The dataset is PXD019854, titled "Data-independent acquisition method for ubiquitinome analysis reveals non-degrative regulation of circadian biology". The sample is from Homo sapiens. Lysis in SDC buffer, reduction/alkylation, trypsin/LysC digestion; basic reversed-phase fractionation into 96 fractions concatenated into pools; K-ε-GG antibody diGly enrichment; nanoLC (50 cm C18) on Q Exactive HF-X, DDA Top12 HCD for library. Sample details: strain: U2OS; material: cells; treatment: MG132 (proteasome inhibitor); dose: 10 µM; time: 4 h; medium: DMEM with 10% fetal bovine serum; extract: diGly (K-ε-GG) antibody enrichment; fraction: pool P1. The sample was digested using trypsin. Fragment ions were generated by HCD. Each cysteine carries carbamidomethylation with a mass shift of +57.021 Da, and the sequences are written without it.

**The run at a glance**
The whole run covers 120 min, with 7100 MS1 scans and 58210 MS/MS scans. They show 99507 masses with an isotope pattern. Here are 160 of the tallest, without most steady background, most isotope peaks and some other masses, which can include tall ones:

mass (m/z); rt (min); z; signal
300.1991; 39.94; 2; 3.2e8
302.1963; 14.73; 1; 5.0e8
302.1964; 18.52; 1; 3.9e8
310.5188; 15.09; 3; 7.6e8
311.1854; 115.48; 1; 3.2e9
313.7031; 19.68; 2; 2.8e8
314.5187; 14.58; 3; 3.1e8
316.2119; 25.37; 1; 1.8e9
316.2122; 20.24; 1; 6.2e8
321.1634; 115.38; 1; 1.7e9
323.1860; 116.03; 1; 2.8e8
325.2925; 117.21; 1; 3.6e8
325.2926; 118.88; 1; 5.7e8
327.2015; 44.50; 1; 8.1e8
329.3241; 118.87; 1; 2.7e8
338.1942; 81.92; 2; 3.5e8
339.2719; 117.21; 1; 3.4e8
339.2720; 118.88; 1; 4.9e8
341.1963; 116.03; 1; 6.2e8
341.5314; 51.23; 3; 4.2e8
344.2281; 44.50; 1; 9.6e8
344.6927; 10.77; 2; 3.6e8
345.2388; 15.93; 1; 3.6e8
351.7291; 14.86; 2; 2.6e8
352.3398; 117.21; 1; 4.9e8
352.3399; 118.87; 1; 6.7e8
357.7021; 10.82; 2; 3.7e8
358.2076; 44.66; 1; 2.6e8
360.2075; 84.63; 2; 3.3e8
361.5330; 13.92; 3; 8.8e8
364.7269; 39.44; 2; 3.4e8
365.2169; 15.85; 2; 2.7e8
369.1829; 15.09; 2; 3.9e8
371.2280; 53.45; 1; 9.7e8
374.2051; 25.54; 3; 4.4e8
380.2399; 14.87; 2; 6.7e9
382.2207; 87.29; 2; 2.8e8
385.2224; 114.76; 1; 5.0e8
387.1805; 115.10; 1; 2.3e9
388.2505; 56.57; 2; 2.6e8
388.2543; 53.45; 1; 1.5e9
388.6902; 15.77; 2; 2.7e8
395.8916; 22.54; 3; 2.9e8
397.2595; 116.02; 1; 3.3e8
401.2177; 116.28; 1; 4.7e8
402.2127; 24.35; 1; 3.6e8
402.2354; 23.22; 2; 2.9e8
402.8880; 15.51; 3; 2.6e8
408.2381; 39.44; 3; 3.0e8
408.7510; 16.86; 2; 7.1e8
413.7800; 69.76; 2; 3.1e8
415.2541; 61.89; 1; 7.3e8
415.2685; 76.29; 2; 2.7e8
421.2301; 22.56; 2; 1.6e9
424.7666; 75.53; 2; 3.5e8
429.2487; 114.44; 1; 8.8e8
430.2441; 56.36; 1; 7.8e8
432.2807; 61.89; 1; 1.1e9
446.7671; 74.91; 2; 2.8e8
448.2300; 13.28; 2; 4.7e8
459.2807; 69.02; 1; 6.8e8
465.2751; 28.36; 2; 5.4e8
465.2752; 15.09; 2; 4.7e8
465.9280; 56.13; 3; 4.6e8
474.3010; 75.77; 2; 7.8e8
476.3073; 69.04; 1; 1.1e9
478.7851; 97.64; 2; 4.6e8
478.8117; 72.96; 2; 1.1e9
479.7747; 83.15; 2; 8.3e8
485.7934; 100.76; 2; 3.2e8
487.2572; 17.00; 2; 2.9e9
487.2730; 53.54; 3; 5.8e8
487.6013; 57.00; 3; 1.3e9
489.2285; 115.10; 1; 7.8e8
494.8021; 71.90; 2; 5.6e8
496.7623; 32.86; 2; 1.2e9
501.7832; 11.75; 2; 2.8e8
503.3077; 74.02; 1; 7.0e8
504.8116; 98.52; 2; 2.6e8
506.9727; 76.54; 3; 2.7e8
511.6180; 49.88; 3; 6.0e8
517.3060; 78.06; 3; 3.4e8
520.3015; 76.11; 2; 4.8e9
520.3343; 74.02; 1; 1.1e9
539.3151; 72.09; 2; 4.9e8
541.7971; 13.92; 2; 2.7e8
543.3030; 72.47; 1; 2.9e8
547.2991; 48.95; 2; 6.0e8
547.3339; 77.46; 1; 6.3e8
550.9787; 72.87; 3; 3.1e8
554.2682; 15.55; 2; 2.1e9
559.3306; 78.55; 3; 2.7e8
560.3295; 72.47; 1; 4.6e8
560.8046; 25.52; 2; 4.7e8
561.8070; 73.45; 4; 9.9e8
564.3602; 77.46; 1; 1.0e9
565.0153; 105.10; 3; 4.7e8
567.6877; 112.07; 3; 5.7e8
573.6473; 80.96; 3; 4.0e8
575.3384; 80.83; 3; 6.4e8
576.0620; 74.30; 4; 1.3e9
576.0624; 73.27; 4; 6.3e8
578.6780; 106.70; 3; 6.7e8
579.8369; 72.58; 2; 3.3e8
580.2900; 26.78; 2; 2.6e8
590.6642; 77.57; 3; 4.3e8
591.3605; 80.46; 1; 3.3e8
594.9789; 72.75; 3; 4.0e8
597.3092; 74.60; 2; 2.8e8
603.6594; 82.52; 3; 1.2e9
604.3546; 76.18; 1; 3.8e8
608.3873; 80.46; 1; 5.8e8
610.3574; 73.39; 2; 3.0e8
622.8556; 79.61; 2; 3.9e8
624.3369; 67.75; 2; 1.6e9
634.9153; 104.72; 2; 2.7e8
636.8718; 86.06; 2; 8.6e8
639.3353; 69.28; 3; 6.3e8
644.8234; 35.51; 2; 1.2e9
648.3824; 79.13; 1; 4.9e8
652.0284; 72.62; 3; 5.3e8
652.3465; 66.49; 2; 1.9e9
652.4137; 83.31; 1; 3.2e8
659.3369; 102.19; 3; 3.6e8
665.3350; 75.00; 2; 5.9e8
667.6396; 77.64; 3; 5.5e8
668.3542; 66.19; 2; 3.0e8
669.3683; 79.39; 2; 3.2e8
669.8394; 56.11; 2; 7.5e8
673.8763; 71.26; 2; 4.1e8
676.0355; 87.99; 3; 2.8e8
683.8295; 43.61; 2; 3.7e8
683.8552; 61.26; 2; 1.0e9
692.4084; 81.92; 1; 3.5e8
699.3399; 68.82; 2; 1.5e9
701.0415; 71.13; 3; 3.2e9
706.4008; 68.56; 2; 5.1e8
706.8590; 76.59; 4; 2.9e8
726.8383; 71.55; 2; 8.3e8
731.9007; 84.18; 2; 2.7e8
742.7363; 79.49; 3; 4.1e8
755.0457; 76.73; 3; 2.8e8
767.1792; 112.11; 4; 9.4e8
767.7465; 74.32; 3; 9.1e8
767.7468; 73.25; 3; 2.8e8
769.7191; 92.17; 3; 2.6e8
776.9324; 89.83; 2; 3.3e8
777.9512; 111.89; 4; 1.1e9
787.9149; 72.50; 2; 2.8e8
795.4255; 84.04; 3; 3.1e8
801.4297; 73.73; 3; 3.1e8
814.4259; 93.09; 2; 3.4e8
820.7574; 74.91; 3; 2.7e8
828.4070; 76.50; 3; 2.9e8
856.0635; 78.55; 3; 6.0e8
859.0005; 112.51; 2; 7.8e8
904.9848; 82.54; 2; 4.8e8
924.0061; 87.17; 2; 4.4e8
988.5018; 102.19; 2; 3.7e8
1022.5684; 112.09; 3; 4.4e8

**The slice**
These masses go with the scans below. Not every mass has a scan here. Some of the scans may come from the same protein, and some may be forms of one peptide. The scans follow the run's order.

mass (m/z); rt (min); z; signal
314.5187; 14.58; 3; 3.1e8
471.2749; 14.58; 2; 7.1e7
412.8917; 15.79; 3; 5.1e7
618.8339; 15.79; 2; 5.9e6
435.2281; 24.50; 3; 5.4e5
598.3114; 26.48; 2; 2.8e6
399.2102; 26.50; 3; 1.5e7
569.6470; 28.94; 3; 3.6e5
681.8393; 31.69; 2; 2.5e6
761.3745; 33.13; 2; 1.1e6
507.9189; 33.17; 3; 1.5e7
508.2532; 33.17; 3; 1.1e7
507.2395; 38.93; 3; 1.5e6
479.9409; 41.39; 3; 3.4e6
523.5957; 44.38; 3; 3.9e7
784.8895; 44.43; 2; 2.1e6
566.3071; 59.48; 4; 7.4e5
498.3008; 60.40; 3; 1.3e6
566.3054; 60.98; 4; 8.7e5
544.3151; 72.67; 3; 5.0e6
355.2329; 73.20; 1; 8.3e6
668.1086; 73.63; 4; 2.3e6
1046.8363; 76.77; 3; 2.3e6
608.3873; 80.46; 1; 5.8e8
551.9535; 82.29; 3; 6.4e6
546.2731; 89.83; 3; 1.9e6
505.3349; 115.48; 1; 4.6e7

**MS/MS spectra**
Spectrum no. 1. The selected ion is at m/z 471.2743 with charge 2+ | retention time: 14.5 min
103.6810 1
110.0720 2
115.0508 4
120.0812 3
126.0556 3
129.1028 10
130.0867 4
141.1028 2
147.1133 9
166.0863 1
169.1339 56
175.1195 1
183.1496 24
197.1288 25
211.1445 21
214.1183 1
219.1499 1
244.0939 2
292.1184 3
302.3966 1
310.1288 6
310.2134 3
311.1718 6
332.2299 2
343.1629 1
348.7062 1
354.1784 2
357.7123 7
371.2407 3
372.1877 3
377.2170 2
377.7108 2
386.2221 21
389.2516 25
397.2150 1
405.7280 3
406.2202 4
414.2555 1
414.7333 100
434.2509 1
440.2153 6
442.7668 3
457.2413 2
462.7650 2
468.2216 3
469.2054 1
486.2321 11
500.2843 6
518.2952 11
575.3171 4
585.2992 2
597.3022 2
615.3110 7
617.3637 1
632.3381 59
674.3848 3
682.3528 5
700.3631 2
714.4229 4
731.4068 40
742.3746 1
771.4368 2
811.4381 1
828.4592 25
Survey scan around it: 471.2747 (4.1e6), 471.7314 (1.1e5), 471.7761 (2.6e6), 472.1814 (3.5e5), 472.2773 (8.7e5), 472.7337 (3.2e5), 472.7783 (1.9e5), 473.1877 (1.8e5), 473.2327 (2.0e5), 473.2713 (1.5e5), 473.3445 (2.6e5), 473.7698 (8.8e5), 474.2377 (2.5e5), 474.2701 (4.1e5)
Top hit: LPVNEK[GG]K
Confidence: 99%
Source protein: Protein wntless homolog (WLS, Q5T9L3) (or a close relative)
Annotated peaks: y1-18 = 129.1028; y1-17 = 130.0867; y1 = 147.1133; PV-28 internal = 169.1339; a2 = 183.1496; PV internal = 197.1288; b2 = 211.1445; VN internal = 214.1183; NE internal = 244.0939; b3 = 310.2134; PVN internal = 311.1718; VNE internal = 343.1629; EK[GG]-18 internal = 354.1784; y2-18 = 371.2407; EK[GG] internal = 372.1877; y2 = 389.2516; y6-18^2 = 405.7280; y6-17^2 = 406.2202; y6^2 = 414.7333; PVNE internal = 440.2153; precursor-17^2 = 462.7650; NEK[GG]-18 internal = 468.2216; NEK[GG] internal = 486.2321; y3-18 = 500.2843; y3 = 518.2952; VNEK[GG] internal = 585.2992; y4-17 = 615.3110; y4 = 632.3381; PVNEK[GG] internal = 682.3528; y5 = 731.4068; y6-17 = 811.4381; y6 = 828.4592

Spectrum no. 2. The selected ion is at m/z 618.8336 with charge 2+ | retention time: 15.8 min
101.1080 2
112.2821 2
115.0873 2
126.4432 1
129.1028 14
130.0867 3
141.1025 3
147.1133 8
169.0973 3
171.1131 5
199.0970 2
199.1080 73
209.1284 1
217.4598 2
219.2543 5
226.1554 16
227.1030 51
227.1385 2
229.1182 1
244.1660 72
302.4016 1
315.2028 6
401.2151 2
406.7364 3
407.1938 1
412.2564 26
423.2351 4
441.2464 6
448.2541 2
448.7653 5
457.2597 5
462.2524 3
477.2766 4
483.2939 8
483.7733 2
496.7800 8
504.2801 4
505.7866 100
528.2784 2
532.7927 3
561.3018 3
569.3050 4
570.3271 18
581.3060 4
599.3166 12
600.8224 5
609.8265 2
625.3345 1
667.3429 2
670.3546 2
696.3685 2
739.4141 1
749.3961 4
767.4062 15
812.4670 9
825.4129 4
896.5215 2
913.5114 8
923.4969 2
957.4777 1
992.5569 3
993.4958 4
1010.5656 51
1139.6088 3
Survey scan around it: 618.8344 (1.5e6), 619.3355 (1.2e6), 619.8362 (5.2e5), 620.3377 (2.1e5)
Top hit: PEPTK[GG]SAPAPK
Confidence: 99%
Source protein: Histone H2B type 1-D (H2BC5, P58876)
Annotated peaks: imm K = 101.1080; y1-18 = 129.1028; y1-17 = 130.0867; AP-28 internal = 141.1025; y1 = 147.1133; AP internal = 169.0973; a2 = 199.1080; y2-18 = 226.1554; b2 = 227.1030; y2-17 = 227.1385; y2 = 244.1660; y3 = 315.2028; K[GG]SA internal = 401.2151; y7^2 = 406.7364; b4-18 = 407.1938; y4 = 412.2564; PTK[GG]-18 internal = 423.2351; PTK[GG] internal = 441.2464; y8-18^2 = 448.2541; y8^2 = 457.2597; y5 = 483.2939; y9-18^2 = 496.7800; y9^2 = 505.7866; PTK[GG]S internal = 528.2784; y10-18^2 = 561.3018; y6 = 570.3271; PTK[GG]SA internal = 599.3166; precursor-18^2 = 609.8265; b5 = 667.3429; PTK[GG]SAP internal = 696.3685; y7 = 812.4670; b7 = 825.4129; y8 = 913.5114; y9-18 = 992.5569; b9 = 993.4958; y9 = 1010.5656; y10 = 1139.6088

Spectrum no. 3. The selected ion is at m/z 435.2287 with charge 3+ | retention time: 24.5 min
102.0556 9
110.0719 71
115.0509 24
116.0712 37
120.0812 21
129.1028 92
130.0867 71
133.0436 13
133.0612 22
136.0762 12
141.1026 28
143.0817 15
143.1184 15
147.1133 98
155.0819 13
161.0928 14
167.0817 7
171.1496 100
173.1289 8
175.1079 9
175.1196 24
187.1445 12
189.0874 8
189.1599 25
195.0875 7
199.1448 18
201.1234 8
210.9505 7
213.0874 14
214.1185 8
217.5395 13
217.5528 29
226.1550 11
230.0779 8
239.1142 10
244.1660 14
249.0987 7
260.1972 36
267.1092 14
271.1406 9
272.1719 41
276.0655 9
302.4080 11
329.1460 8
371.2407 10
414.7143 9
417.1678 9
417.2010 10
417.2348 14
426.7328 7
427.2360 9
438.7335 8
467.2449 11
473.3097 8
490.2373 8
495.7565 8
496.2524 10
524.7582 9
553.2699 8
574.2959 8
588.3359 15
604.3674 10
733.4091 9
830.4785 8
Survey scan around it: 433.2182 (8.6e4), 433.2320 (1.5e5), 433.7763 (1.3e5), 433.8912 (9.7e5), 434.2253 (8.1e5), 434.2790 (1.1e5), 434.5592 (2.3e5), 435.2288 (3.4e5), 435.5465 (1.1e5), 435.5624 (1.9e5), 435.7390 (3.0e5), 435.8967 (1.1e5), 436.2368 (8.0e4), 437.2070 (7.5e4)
Top hit: VVDCK[GG]DNVIK
Confidence: 98%
Source protein: Dynein regulatory complex subunit 2 (CCDC65, Q8IXS2)
Annotated peaks: y1-18 = 129.1028; y1-17 = 130.0867; imm C(cam) = 133.0436; y1 = 147.1133; a2 = 171.1496; b2 = 199.1448; y2 = 260.1972; DNV internal = 329.1460; y4 = 473.3097; y7^2 = 495.7565; y8^2 = 553.2699; y5 = 588.3359; y6 = 830.4785

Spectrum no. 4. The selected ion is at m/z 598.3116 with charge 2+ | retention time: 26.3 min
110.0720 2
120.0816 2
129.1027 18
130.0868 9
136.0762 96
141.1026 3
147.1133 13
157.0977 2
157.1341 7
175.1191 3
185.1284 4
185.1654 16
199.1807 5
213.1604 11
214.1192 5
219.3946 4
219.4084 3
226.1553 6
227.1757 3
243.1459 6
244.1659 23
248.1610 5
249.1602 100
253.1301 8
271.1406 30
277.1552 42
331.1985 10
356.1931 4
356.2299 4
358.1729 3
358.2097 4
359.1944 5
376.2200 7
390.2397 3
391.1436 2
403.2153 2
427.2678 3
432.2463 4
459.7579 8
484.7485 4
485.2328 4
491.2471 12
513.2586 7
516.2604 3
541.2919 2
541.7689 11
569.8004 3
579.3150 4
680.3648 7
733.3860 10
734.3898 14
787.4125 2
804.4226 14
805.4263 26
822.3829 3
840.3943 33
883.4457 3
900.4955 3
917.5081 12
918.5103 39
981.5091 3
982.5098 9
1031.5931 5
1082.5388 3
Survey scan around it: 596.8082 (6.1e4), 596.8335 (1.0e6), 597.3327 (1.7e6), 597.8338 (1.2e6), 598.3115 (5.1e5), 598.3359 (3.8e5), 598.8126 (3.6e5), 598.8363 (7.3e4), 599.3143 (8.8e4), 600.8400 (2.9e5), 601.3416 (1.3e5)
Top hit: LK[GG]CTFTSPK
Confidence: 99%
Source protein: Protein wntless homolog (WLS, Q5T9L3)
Annotated peaks: imm F = 120.0816; y1-18 = 129.1027; y1-17 = 130.0868; y1 = 147.1133; y2-18 = 226.1553; y2 = 244.1659; y3 = 331.1985; b2 = 356.2299; y4 = 432.2463; b3 = 516.2604; y8^2 = 541.7689; y5 = 579.3150; y6 = 680.3648; y7-18 = 822.3829; y7 = 840.3943; y8 = 1082.5388

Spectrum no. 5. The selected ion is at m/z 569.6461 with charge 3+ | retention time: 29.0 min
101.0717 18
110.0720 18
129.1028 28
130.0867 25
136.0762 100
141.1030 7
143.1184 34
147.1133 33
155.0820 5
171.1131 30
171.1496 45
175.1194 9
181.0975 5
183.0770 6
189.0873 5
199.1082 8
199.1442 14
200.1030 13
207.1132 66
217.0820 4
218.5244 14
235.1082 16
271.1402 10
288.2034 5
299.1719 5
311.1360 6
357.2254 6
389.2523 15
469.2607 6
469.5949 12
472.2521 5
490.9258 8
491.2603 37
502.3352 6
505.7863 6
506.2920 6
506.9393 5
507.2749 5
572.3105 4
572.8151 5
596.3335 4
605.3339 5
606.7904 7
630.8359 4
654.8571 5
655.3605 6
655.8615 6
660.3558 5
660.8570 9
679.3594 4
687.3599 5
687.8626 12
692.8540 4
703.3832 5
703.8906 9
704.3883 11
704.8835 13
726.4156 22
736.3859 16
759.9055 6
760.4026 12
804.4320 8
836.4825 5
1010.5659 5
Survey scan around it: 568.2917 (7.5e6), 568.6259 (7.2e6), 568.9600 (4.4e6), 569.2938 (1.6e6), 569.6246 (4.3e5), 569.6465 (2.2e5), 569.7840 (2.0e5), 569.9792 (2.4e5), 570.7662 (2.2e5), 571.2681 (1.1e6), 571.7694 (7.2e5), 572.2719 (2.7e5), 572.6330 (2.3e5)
Top hit: VAQAQAQHELEIK[GG]K
Confidence: 99%
Source protein: Centrosomal protein of 131 kDa (CEP131, Q9UPN4)
Annotated peaks: imm Q = 101.0717; imm H = 110.0720; y1-18 = 129.1028; y1-17 = 130.0867; a2 = 143.1184; y1 = 147.1133; b2 = 171.1131; AQA internal = 271.1402; b3 = 299.1719; y2 = 389.2523; y3 = 502.3352; y7^2 = 505.7863; y7^2 M+1 = 506.2920; y9-18^2 = 596.3335; y9^2 = 605.3339; y10-18^2 = 660.3558; y10-17^2 = 660.8570; b7-18 = 679.3594; y11^2 = 704.8835; y12-18^2 = 759.9055; y12-17^2 = 760.4026; y13^2 = 804.4320; y7 = 1010.5659

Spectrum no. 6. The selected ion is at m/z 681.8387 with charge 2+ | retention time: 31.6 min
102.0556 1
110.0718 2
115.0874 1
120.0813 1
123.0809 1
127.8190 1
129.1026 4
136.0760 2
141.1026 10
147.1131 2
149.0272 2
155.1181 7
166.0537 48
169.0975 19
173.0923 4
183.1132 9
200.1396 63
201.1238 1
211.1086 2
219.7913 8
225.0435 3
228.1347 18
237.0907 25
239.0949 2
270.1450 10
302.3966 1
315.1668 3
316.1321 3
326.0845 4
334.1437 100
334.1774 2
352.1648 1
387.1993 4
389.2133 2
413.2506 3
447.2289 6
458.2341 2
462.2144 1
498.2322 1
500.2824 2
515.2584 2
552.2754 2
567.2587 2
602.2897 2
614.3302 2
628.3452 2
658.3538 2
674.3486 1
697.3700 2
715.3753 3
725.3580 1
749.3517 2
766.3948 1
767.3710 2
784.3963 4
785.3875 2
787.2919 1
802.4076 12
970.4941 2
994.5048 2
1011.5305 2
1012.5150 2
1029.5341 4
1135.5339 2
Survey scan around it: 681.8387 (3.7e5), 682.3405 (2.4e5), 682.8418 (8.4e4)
Top hit: NISGK[GG]QSSLPAM[Oxidation]
Confidence: 99%
Source protein: Protein wntless homolog (WLS, Q5T9L3)
Annotated peaks: y1-64 = 102.0556; PA-28 internal = 141.1026; y1 = 166.0537; PA internal = 169.0975; y2-64 = 173.0923; IS-18 internal = 183.1132; a2 = 200.1396; IS internal = 201.1238; b2-17 = 211.1086; b2 = 228.1347; y2 = 237.0907; y3-64 = 270.1450; b3 = 315.1668; y3-18 = 316.1321; y3 = 334.1437; SGK[GG] internal = 387.1993; y4 = 447.2289; K[GG]QS internal = 458.2341; ISGK[GG] internal = 500.2824; SGK[GG]Q internal = 515.2584; b5 = 614.3302; b6-17 = 725.3580; y7 = 749.3517; b9-18 = 1011.5305; b9-17 = 1012.5150; b9 = 1029.5341; y10 = 1135.5339

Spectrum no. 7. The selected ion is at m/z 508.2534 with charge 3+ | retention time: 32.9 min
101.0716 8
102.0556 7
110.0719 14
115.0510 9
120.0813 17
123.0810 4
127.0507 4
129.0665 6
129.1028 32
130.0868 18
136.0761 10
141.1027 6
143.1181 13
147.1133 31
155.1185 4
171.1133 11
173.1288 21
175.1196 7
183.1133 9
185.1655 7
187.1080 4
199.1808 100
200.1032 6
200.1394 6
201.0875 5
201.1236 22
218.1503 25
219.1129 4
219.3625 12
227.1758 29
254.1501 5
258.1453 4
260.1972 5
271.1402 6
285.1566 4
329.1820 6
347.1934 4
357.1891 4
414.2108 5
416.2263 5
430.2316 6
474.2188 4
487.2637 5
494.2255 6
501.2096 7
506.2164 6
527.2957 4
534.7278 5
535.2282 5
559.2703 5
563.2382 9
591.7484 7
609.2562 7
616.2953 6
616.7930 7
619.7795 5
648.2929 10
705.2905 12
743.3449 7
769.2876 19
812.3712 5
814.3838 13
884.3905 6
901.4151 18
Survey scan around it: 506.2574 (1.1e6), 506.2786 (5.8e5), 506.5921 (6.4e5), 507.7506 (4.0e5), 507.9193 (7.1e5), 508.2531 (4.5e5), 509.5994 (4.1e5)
Top hit: LLLGNK[GG]CDM[Oxidation]EAK picked at isotope +1
Confidence: 99%
Source protein: Ras-related protein Rab-13 (RAB13, P51153)
Annotated peaks: imm E = 102.0556; y1-18 = 129.1028; y1-17 = 130.0868; LG-28 internal = 143.1181; y1 = 147.1133; LG internal = 171.1133; a2 = 199.1808; y2-18 = 200.1394; EA internal = 201.0875; y2-17 = 201.1236; y2 = 218.1503; b2 = 227.1758; LGN internal = 285.1566; y3-18 = 329.1820; y3 = 347.1934; NK[GG] internal = 357.1891; GNK[GG] internal = 414.2108; y4-64 = 430.2316; y7-64^2 = 474.2188; y4 = 494.2255; y7^2 = 506.2164; LGNK[GG] internal = 527.2957; y8^2 = 563.2382; y9^2 = 591.7484; y5 = 609.2562; y10-64^2 = 616.2953; y10-64^2 M+1 = 616.7930; y10^2 = 648.2929; y6-64 = 705.2905; y6 = 769.2876

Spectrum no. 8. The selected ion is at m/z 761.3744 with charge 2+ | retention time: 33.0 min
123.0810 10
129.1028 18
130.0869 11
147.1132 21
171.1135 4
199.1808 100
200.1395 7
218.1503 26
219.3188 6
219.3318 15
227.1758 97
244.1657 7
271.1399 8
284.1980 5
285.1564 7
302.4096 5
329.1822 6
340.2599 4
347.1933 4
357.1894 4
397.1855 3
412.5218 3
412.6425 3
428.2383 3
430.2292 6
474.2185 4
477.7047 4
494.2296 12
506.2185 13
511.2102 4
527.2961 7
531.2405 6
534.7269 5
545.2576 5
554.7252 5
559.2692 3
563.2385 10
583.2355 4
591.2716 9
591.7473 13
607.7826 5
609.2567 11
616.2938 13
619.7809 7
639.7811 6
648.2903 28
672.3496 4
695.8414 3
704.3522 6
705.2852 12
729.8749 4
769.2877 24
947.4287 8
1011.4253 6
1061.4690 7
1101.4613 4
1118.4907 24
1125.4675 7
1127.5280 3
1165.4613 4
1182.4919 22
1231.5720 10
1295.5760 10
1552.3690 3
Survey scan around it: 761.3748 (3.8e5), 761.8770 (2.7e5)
Top hit: LLLGNK[GG]CDM[Oxidation]EAK
Confidence: 99%
Source protein: Ras-related protein Rab-13 (RAB13, P51153)
Annotated peaks: y1-18 = 129.1028; y1-17 = 130.0869; y1 = 147.1132; LG internal = 171.1135; a2 = 199.1808; y2-18 = 200.1395; y2 = 218.1503; b2 = 227.1758; LLG internal = 284.1980; LGN internal = 285.1564; y3-18 = 329.1822; b3 = 340.2599; y3 = 347.1933; NK[GG] internal = 357.1894; y4-64 = 430.2292; y7-64^2 = 474.2185; y4 = 494.2296; y7^2 = 506.2185; LGNK[GG] internal = 527.2961; y8-64^2 = 531.2405; y5-64 = 545.2576; y8-17^2 = 554.7252; y8^2 = 563.2385; y9-17^2 = 583.2355; y9^2 = 591.7473; y5 = 609.2567; y10-64^2 = 616.2938; y10-17^2 = 639.7811; y10^2 = 648.2903; y6-64 = 705.2852; y6 = 769.2877; y7-64 = 947.4287; y7 = 1011.4253; y8-64 = 1061.4690; y9-64 = 1118.4907; y8 = 1125.4675; y9-17 = 1165.4613; y9 = 1182.4919; y10-64 = 1231.5720; y10 = 1295.5760

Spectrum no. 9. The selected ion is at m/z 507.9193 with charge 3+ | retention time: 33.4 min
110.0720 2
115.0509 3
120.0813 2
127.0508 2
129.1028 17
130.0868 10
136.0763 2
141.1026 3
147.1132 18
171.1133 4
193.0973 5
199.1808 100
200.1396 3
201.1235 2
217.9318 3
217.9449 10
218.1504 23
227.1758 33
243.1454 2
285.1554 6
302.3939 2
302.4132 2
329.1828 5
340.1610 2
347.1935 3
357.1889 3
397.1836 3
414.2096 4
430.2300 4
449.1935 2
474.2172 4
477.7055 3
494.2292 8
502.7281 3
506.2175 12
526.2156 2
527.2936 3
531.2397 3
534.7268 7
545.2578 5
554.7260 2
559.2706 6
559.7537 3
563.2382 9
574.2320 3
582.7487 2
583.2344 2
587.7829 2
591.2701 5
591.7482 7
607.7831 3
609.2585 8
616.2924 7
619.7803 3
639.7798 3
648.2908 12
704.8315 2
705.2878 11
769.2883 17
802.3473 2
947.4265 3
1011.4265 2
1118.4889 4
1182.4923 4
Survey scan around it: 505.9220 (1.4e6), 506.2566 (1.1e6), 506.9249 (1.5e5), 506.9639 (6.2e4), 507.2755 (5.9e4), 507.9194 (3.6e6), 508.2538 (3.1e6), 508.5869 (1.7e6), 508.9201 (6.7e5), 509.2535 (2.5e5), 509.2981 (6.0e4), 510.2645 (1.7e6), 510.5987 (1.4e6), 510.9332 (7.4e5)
The same neutral mass as scan 8, at another charge and at about the same time. Shared peaks include scan 8's y5, y6, y7, y7^2, y8^2, y9, y9^2 and y10^2.
Top hit: LLLGNK[GG]CDM[Oxidation]EAK
Confidence: 99%
Source protein: Ras-related protein Rab-13 (RAB13, P51153)
Annotated peaks: y1-18 = 129.1028; y1-17 = 130.0868; y1 = 147.1132; LG internal = 171.1133; a2 = 199.1808; y2-18 = 200.1396; y2-17 = 201.1235; y2 = 218.1504; b2 = 227.1758; LGN internal = 285.1554; y3-18 = 329.1828; y3 = 347.1935; NK[GG] internal = 357.1889; GNK[GG] internal = 414.2096; y4-64 = 430.2300; y7-64^2 = 474.2172; y4 = 494.2292; y7^2 = 506.2175; LGNK[GG] internal = 527.2936; y8-64^2 = 531.2397; y5-64 = 545.2578; y8-17^2 = 554.7260; y9-64^2 = 559.7537; y8^2 = 563.2382; y9-18^2 = 582.7487; y9-17^2 = 583.2344; y9^2 = 591.7482; y5 = 609.2585; y10-64^2 = 616.2924; y10-17^2 = 639.7798; y10^2 = 648.2908; y11^2 = 704.8315; y6-64 = 705.2878; y6 = 769.2883; y7-64 = 947.4265; y7 = 1011.4265; y9-64 = 1118.4889; y9 = 1182.4923

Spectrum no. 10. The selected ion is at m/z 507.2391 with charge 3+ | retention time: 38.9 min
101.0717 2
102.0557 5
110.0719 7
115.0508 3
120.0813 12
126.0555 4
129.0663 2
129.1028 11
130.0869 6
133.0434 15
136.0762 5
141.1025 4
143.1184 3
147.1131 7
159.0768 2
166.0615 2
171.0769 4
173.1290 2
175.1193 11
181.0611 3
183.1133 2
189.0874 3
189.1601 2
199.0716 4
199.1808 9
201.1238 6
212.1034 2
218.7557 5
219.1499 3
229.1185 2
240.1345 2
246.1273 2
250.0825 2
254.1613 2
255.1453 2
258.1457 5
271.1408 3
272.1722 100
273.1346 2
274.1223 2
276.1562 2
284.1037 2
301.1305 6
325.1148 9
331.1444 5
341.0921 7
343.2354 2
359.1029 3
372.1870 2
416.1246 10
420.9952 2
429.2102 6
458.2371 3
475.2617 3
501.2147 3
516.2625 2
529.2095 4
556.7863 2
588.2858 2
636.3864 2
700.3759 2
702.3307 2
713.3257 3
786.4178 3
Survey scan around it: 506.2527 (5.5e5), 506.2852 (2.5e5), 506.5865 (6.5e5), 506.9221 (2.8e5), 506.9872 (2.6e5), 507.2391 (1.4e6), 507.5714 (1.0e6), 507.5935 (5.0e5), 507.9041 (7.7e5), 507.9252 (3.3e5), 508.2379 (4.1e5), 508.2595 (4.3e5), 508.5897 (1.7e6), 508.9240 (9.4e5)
Top hit: ESCGLCLK[GG]ADPR
Confidence: 75%
Source protein: Plexin-A1 (PLXNA1, Q9UIW2), if the peptide is right
Annotated peaks: a1 = 102.0557; imm C(cam) = 133.0434; y1 = 175.1193; a2 = 189.0874; b2-18 = 199.0716; LC-28 internal = 246.1273; y2-18 = 254.1613; y2-17 = 255.1453; y2 = 272.1722; LC internal = 274.1223; CGL internal = 331.1444; b3-18 = 359.1029; b4-18 = 416.1246; K[GG]AD internal = 429.2102; y4 = 458.2371; CLK[GG] internal = 516.2625; b5-18 = 529.2095; y5 = 700.3759

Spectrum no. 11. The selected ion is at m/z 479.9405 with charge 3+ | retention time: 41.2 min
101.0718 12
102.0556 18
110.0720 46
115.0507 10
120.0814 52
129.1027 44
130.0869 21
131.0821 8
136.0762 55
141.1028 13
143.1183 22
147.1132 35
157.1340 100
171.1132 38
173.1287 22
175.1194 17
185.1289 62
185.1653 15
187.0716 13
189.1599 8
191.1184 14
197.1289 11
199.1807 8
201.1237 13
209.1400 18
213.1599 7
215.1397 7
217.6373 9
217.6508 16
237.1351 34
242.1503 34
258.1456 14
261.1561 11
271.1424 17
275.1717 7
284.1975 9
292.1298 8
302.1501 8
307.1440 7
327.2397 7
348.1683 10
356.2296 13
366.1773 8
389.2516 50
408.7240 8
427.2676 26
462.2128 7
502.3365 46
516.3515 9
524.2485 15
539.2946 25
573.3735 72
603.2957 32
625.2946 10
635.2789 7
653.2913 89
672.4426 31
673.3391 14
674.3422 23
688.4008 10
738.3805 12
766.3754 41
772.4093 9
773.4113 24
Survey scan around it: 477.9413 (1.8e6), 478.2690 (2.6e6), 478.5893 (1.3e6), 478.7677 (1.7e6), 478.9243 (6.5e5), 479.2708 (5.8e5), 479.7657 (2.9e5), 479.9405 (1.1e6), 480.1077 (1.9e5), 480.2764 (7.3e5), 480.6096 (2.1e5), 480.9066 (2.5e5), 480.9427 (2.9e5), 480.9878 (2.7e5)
Top hit: HVETGEIVALK[GG]K
Confidence: 99%
Source protein: Cyclin-dependent kinase 20 (CDK20, Q8IZL9)
Annotated peaks: imm E = 102.0556; imm H = 110.0720; y1-18 = 129.1027; y1-17 = 130.0869; y1 = 147.1132; a2 = 209.1400; b2 = 237.1351; IVA internal = 284.1975; b3-18 = 348.1683; b3 = 366.1773; y2 = 389.2516; ALK[GG] internal = 427.2676; y3 = 502.3365; b5 = 524.2485; y4 = 573.3735; a6 = 625.2946; b6-18 = 635.2789; b6 = 653.2913; y5 = 672.4426; a7 = 738.3805; b7 = 766.3754

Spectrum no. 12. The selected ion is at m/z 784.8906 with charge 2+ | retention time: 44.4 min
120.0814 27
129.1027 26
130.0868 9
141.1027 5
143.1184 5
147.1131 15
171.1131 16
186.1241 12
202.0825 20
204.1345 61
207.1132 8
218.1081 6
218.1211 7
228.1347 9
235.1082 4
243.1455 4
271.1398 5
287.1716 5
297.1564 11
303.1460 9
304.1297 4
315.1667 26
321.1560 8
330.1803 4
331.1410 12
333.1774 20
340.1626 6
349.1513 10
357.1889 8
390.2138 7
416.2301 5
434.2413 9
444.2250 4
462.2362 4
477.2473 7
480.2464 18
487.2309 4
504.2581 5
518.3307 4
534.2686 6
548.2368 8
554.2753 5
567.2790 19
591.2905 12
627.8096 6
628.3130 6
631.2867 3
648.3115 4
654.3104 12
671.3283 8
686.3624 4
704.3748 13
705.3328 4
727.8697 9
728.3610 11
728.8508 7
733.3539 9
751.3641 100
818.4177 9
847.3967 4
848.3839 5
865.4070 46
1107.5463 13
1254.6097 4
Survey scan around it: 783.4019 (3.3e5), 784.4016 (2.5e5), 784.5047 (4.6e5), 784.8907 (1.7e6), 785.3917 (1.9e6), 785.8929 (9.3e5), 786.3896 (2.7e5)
Top hit: IGGSFK[GG]NPSSFEGK
Confidence: 99%
Source protein: Lathosterol oxidase (SC5D, O75845)
Annotated peaks: imm F = 120.0814; y1-18 = 129.1027; y1-17 = 130.0868; a2 = 143.1184; y1 = 147.1131; b2 = 171.1131; y2-18 = 186.1241; GGS internal = 202.0825; y2 = 204.1345; SF-28 internal = 207.1132; b3 = 228.1347; SF internal = 235.1082; a4 = 287.1716; b4-18 = 297.1564; b4 = 315.1667; y3 = 333.1774; GGSF internal = 349.1513; K[GG]N internal = 357.1889; FK[GG] internal = 390.2138; a5 = 434.2413; b5-18 = 444.2250; b5 = 462.2362; SFK[GG] internal = 477.2473; y4 = 480.2464; FK[GG]N internal = 504.2581; GSFK[GG] internal = 534.2686; PSSFE internal = 548.2368; y9^2 = 554.2753; y5 = 567.2790; SFK[GG]N internal = 591.2905; y10^2 = 627.8096; y10^2 M+1 = 628.3130; y6 = 654.3104; y11^2 = 671.3283; b6-18 = 686.3624; b6 = 704.3748; y7-18 = 733.3539; y7 = 751.3641; b7 = 818.4177; y8-18 = 847.3967; y8-17 = 848.3839; y8 = 865.4070; y9 = 1107.5463; y10 = 1254.6097

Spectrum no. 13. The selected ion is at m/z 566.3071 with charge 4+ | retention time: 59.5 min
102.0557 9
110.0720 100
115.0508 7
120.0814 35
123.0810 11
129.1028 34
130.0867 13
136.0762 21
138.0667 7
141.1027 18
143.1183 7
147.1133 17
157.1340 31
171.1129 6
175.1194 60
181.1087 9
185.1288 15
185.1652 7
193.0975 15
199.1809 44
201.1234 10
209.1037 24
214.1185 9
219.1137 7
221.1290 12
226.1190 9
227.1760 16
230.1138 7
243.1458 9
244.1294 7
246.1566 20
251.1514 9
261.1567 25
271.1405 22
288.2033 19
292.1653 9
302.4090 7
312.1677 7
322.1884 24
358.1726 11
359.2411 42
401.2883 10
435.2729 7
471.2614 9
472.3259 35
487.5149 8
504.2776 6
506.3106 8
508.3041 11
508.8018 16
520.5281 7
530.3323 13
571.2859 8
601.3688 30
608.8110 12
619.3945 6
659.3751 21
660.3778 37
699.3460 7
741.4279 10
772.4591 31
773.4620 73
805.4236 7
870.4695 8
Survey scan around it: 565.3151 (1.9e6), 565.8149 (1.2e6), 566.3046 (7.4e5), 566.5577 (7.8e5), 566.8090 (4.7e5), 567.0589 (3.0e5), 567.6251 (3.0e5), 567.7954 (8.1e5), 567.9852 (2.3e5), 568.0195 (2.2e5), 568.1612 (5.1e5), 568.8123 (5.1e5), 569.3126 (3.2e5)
Top hit: LAHALLHTQTK[GG]EGM[Oxidation]ELLAR
Confidence: 98%
Source protein: Rab3 GTPase-activating protein non-catalytic subunit (RAB3GAP2, Q9H2M9)
Annotated peaks: imm E = 102.0557; imm H = 110.0720; a2 = 157.1340; y1 = 175.1194; b2 = 185.1288; y2 = 246.1566; b3 = 322.1884; y3 = 359.2411; HALL internal = 435.2729; y4 = 472.3259; b5 = 506.3106; y5 = 601.3688; b6 = 619.3945; y7-64 = 741.4279; y7 = 805.4236; y8-64 = 870.4695

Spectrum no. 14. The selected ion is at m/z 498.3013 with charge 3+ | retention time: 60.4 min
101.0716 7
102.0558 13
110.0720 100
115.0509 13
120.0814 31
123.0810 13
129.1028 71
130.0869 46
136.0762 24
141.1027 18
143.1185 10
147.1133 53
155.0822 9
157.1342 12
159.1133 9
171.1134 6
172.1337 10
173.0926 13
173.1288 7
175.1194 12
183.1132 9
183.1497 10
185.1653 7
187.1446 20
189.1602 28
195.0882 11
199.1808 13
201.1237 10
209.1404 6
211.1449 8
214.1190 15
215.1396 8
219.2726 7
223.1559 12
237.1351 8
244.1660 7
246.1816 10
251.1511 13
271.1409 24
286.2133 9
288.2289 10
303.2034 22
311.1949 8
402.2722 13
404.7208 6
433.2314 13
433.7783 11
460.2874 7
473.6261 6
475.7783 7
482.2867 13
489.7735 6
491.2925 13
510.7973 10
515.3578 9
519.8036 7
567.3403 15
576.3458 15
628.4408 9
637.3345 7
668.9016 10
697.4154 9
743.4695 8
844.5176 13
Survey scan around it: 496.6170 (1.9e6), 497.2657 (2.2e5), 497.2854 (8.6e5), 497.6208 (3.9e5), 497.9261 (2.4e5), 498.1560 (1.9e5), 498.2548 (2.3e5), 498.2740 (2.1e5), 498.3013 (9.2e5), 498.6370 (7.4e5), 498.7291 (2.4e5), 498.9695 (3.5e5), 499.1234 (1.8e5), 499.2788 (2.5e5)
Top hit: VK[GG]LGHTDILVGVK
Confidence: 99%
Source protein: Exosome complex component RRP42 (EXOSC7, Q15024)
Annotated peaks: imm H = 110.0720; y1-18 = 129.1028; y1-17 = 130.0869; LG-28 internal = 143.1185; y1 = 147.1133; LG internal = 171.1134; GH internal = 195.0882; y2 = 246.1816; y3 = 303.2034; y4 = 402.2722; b7^2 = 433.2314; y9-18^2 = 482.2867; b8^2 = 489.7735; y9^2 = 491.2925; y10-18^2 = 510.7973; y5 = 515.3578; y10^2 = 519.8036; y11-18^2 = 567.3403; y11^2 = 576.3458; y6 = 628.4408; y12^2 = 697.4154; y7 = 743.4695; y8 = 844.5176

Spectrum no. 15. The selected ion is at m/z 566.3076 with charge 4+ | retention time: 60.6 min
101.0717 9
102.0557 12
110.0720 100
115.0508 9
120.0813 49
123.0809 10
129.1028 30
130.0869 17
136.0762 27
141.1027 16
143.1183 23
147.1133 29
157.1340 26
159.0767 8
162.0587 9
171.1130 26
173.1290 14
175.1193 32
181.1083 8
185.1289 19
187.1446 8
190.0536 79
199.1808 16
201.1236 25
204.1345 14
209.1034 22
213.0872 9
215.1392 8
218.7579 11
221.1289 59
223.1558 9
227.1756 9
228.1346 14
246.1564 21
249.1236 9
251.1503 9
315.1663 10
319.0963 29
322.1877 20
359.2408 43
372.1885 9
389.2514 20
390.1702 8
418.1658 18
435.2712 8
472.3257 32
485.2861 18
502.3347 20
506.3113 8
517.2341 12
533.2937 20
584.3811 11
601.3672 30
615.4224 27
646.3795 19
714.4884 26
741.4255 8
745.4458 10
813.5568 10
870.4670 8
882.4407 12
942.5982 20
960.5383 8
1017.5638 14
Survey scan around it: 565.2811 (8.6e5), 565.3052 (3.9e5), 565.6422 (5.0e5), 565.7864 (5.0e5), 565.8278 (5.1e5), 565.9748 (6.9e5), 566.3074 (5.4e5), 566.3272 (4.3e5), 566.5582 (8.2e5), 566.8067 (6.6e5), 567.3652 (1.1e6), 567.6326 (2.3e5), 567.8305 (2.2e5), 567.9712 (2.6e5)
The same precursor as scan 13. Shared peaks include scan 13's b2, b3, b5, y1, y2, y3, y4 and y5.
Top hit: LAHALLHTQTK[GG]EGM[Oxidation]ELLAR
Confidence: 90%
Source protein: Rab3 GTPase-activating protein non-catalytic subunit (RAB3GAP2, Q9H2M9)
Annotated peaks: imm Q = 101.0717; imm E = 102.0557; imm H = 110.0720; a2 = 157.1340; y1 = 175.1193; b2 = 185.1289; y2 = 246.1564; b3 = 322.1877; y3 = 359.2408; M[Oxidation]EL internal = 390.1702; HALL internal = 435.2712; y4 = 472.3257; b5 = 506.3113; y5 = 601.3672; y7-64 = 741.4255; y8-64 = 870.4670

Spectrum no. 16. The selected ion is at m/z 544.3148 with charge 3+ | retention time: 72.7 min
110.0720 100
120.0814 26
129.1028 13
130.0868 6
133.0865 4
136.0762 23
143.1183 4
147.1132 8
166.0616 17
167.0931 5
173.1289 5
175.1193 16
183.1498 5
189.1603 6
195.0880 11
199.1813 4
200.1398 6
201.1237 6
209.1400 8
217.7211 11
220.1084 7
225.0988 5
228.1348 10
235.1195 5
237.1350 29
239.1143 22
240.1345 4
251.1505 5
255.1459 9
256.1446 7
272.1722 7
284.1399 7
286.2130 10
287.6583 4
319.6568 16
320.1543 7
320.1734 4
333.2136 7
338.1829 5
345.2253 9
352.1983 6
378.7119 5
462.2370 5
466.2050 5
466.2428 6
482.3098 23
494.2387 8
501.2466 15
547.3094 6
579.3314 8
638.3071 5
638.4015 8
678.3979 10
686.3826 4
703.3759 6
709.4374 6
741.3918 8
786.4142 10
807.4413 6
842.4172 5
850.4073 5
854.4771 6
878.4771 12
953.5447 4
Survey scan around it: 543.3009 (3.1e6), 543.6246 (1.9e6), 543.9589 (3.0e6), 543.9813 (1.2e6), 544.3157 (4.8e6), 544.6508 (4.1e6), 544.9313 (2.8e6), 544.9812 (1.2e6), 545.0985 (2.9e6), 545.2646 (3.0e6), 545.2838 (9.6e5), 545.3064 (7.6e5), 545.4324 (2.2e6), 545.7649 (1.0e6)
Top hit: [Gln->pyro-Glu]-QKPK[GG]VEPATPLAVR
Confidence: 40%
Source protein: Rab3 GTPase-activating protein non-catalytic subunit (RAB3GAP2, Q9H2M9), if the peptide is right
Annotated peaks: y1 = 175.1193; b2 = 240.1345; y3 = 345.2253; b4 = 579.3314; y6-18 = 638.4015; b5 = 678.3979; y7-18 = 709.4374; b6 = 807.4413; y9 = 953.5447

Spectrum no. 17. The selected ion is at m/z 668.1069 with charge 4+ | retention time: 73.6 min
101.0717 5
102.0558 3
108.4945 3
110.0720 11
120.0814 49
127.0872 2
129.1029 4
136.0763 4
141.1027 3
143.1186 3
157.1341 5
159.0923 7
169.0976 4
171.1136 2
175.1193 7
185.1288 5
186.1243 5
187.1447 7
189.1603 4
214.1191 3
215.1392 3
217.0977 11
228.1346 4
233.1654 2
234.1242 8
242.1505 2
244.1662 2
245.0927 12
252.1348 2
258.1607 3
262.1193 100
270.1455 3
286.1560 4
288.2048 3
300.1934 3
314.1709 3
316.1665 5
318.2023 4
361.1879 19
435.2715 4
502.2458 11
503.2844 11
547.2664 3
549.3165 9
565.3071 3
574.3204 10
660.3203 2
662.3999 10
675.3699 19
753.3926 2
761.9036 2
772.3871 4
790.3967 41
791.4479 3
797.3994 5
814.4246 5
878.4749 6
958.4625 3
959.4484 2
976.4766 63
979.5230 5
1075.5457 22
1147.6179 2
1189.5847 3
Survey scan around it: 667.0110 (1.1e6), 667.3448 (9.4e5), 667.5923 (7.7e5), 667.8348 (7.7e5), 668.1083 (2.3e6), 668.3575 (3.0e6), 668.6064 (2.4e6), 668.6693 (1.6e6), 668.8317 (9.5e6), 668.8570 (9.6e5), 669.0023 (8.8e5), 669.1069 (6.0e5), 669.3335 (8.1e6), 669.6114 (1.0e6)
Top hit: IAEIHK[GG]TELSGQTPATSELNFLR
Confidence: 99%
Source protein: FERM domain-containing protein 5 (FRMD5, Q7Z6J6)
Annotated peaks: imm Q = 101.0717; imm E = 102.0558; imm H = 110.0720; imm F = 120.0814; a2 = 157.1341; y1 = 175.1193; b2 = 185.1288; TPA-18 internal = 252.1348; TPA internal = 270.1455; y2 = 288.2048; b3 = 314.1709; y3 = 435.2715; y4 = 549.3165; y10-18^2 = 565.3071; y5 = 662.3999; b13-17^2 = 753.3926; b13^2 = 761.9036; y6 = 791.4479; y7 = 878.4749; y8 = 979.5230; y10 = 1147.6179

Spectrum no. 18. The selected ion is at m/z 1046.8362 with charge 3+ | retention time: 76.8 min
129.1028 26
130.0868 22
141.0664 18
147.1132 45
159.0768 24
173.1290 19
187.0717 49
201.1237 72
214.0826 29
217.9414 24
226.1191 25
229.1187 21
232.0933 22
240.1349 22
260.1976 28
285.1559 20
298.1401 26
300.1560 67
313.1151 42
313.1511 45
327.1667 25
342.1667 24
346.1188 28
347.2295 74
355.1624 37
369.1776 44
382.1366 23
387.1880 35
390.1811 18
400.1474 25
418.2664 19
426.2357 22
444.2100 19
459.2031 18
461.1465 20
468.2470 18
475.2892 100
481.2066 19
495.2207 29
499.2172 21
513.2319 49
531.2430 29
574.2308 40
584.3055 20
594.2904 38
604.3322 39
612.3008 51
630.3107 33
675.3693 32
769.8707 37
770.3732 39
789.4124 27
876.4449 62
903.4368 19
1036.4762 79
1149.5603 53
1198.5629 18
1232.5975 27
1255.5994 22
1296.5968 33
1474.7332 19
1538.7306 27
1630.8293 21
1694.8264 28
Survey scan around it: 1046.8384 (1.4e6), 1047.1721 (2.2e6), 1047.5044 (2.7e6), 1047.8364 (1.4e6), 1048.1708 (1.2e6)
Top hit: ADLSGSVLDCANLQGVK[GG]M[Oxidation]LCSNAEGASLK
Confidence: 99%
Source protein: BTB/POZ domain-containing protein KCTD9 (KCTD9, Q7L273)
Annotated peaks: y1-18 = 129.1028; y1-17 = 130.0868; y1 = 147.1132; a2 = 159.0768; b2 = 187.0717; y4-17^2 = 201.1237; SGS-18 internal = 214.0826; DL internal = 229.1187; SGS internal = 232.0933; y2 = 260.1976; QGV internal = 285.1559; b3 = 300.1560; CAN internal = 346.1188; y3 = 347.2295; b4-18 = 369.1776; b4 = 387.1880; K[GG]M[Oxidation] internal = 390.1811; y4 = 418.2664; b5 = 444.2100; CANL internal = 459.2031; DCAN internal = 461.1465; y5 = 475.2892; b6-18 = 513.2319; b6 = 531.2430; y6 = 604.3322; b7-18 = 612.3008; b7 = 630.3107; y7 = 675.3693; y13^2 = 769.8707; y13^2 M+1 = 770.3732; y8 = 789.4124; y9 = 876.4449; y16-17^2 = 903.4368; y10 = 1036.4762; y11 = 1149.5603; y21^2 = 1198.5629; y12-64 = 1232.5975; y12 = 1296.5968; y13-64 = 1474.7332; y13 = 1538.7306; y15-64 = 1630.8293; y15 = 1694.8264

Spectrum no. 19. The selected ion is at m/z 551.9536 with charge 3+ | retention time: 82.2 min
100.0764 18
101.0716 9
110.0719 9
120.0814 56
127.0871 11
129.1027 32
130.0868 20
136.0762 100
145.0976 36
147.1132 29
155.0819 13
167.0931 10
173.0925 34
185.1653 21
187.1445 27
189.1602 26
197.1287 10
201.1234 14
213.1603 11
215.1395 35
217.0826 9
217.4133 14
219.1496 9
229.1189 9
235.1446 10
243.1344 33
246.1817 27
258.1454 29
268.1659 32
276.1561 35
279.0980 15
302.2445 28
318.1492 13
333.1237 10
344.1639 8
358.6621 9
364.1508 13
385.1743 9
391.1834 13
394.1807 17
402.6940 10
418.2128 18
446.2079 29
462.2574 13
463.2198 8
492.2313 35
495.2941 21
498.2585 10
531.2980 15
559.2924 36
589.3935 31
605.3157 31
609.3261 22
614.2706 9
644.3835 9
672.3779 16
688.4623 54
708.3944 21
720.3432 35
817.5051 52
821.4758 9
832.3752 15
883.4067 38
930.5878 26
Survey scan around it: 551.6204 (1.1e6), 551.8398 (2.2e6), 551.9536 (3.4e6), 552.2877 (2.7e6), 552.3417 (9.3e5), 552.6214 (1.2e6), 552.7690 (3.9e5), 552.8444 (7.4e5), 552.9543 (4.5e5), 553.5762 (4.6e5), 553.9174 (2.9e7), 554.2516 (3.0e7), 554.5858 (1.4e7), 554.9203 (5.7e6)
Top hit: GAM[Oxidation]GIILVYDITDEK
Confidence: 99%
Source protein: Ras-related protein Rab-13 (RAB13, P51153)
Annotated peaks: a2 = 101.0716; y1-18 = 129.1027; y1-17 = 130.0868; imm Y = 136.0762; y1 = 147.1132; y2-18 = 258.1454; y2 = 276.1561; M[Oxidation]GI internal = 318.1492; b4 = 333.1237; y3 = 391.1834; a5 = 418.2128; b5 = 446.2079; y4 = 492.2313; b6-64 = 495.2941; a6 = 531.2980; b6 = 559.2924; y5 = 605.3157; a7 = 644.3835; b7 = 672.3779; y6 = 720.3432; y7 = 883.4067

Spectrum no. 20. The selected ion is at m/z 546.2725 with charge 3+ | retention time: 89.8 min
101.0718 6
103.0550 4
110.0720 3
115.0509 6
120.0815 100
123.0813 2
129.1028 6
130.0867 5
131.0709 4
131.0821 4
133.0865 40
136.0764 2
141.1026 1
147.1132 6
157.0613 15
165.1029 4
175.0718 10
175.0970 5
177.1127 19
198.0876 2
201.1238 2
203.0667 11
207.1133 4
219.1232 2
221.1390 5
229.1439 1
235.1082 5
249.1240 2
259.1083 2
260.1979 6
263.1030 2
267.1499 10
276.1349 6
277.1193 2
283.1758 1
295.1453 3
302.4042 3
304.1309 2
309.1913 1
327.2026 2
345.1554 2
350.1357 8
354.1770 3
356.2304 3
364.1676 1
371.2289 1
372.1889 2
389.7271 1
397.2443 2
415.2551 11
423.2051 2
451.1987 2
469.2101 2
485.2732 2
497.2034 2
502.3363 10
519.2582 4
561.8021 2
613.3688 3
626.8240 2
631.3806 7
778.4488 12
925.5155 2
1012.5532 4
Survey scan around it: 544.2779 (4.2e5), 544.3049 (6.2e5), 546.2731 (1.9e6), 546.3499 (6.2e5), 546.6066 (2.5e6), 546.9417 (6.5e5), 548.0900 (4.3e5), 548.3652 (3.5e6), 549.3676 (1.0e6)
Top hit: SDFFQSFFEK[GG]LK
Confidence: 99%
Source protein: Poly(A) polymerase gamma (PAPOLG, Q9BWT3)
Annotated peaks: imm Q = 101.0718; imm F = 120.0815; y1-18 = 129.1028; y1-17 = 130.0867; y1 = 147.1132; a2 = 175.0718; b2 = 203.0667; SF-28 internal = 207.1133; SF internal = 235.1082; FE-28 internal = 249.1240; FE-18 internal = 259.1083; y2 = 260.1979; DF internal = 263.1030; FF-28 internal = 267.1499; FQ internal = 276.1349; FE internal = 277.1193; FF internal = 295.1453; b3 = 350.1357; EK[GG]-18 internal = 354.1770; K[GG]L internal = 356.2304; EK[GG] internal = 372.1889; y5^2 = 389.7271; FFQ internal = 423.2051; a4 = 469.2101; EK[GG]L internal = 485.2732; b4 = 497.2034; y3 = 502.3363; FEK[GG] internal = 519.2582; y8-18^2 = 561.8021; y4-18 = 613.3688; y4 = 631.3806; y5 = 778.4488; y6 = 925.5155; y7 = 1012.5532

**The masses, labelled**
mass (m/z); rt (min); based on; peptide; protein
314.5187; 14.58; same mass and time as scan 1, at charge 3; LPVNEK[GG]K; WLS (or a close relative)
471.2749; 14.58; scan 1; LPVNEK[GG]K; WLS (or a close relative)
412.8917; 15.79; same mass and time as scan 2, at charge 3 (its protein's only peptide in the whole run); PEPTK[GG]SAPAPK; H2BC5 (rests on one peptide)
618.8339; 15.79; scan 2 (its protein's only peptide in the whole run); PEPTK[GG]SAPAPK; H2BC5 (rests on one peptide)
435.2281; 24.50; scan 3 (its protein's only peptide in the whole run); VVDCK[GG]DNVIK; CCDC65 (rests on one peptide)
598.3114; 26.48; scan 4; LK[GG]CTFTSPK; WLS
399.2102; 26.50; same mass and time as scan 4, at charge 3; LK[GG]CTFTSPK; WLS
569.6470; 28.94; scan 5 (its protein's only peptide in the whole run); VAQAQAQHELEIK[GG]K; CEP131 (rests on one peptide)
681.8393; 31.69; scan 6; NISGK[GG]QSSLPAM[Oxidation]; WLS
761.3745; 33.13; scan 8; LLLGNK[GG]CDM[Oxidation]EAK; RAB13
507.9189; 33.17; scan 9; LLLGNK[GG]CDM[Oxidation]EAK; RAB13
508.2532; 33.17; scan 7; LLLGNK[GG]CDM[Oxidation]EAK picked at isotope +1; RAB13
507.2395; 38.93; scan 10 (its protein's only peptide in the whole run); ESCGLCLK[GG]ADPR (uncertain); PLXNA1, if the peptide is right (rests on one peptide)
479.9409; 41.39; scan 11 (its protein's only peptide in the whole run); HVETGEIVALK[GG]K; CDK20 (rests on one peptide)
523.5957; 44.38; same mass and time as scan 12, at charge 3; IGGSFK[GG]NPSSFEGK; SC5D
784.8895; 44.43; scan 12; IGGSFK[GG]NPSSFEGK; SC5D
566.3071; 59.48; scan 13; LAHALLHTQTK[GG]EGM[Oxidation]ELLAR; RAB3GAP2
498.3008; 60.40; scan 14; VK[GG]LGHTDILVGVK; EXOSC7
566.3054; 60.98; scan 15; LAHALLHTQTK[GG]EGM[Oxidation]ELLAR; RAB3GAP2
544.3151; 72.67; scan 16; [Gln->pyro-Glu]-QKPK[GG]VEPATPLAVR (only a guess); RAB3GAP2, if the peptide is right
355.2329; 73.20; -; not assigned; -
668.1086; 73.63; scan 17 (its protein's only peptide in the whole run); IAEIHK[GG]TELSGQTPATSELNFLR; FRMD5 (rests on one peptide)
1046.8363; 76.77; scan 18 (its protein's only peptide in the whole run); ADLSGSVLDCANLQGVK[GG]M[Oxidation]LCSNAEGASLK; KCTD9 (rests on one peptide)
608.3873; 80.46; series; probably an ethoxylated polymer, in a series 44.026 Da apart in neutral mass; -
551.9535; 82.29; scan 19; GAM[Oxidation]GIILVYDITDEK; RAB13
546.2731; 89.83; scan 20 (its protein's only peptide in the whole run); SDFFQSFFEK[GG]LK; PAPOLG (rests on one peptide)
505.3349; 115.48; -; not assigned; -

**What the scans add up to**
- Scans 1, 4 and 6: 3 peptides of Protein wntless homolog (WLS, Q5T9L3). These scans cover residues 160-168, 201-207 and 406-417 of its 541 residues. 1 of the peptides could also come from a close relative.
- Scans 7, 8, 9 and 19: 2 peptides of Ras-related protein Rab-13 (RAB13, P51153). These scans cover residues 80-94 and 117-128 of its 203 residues.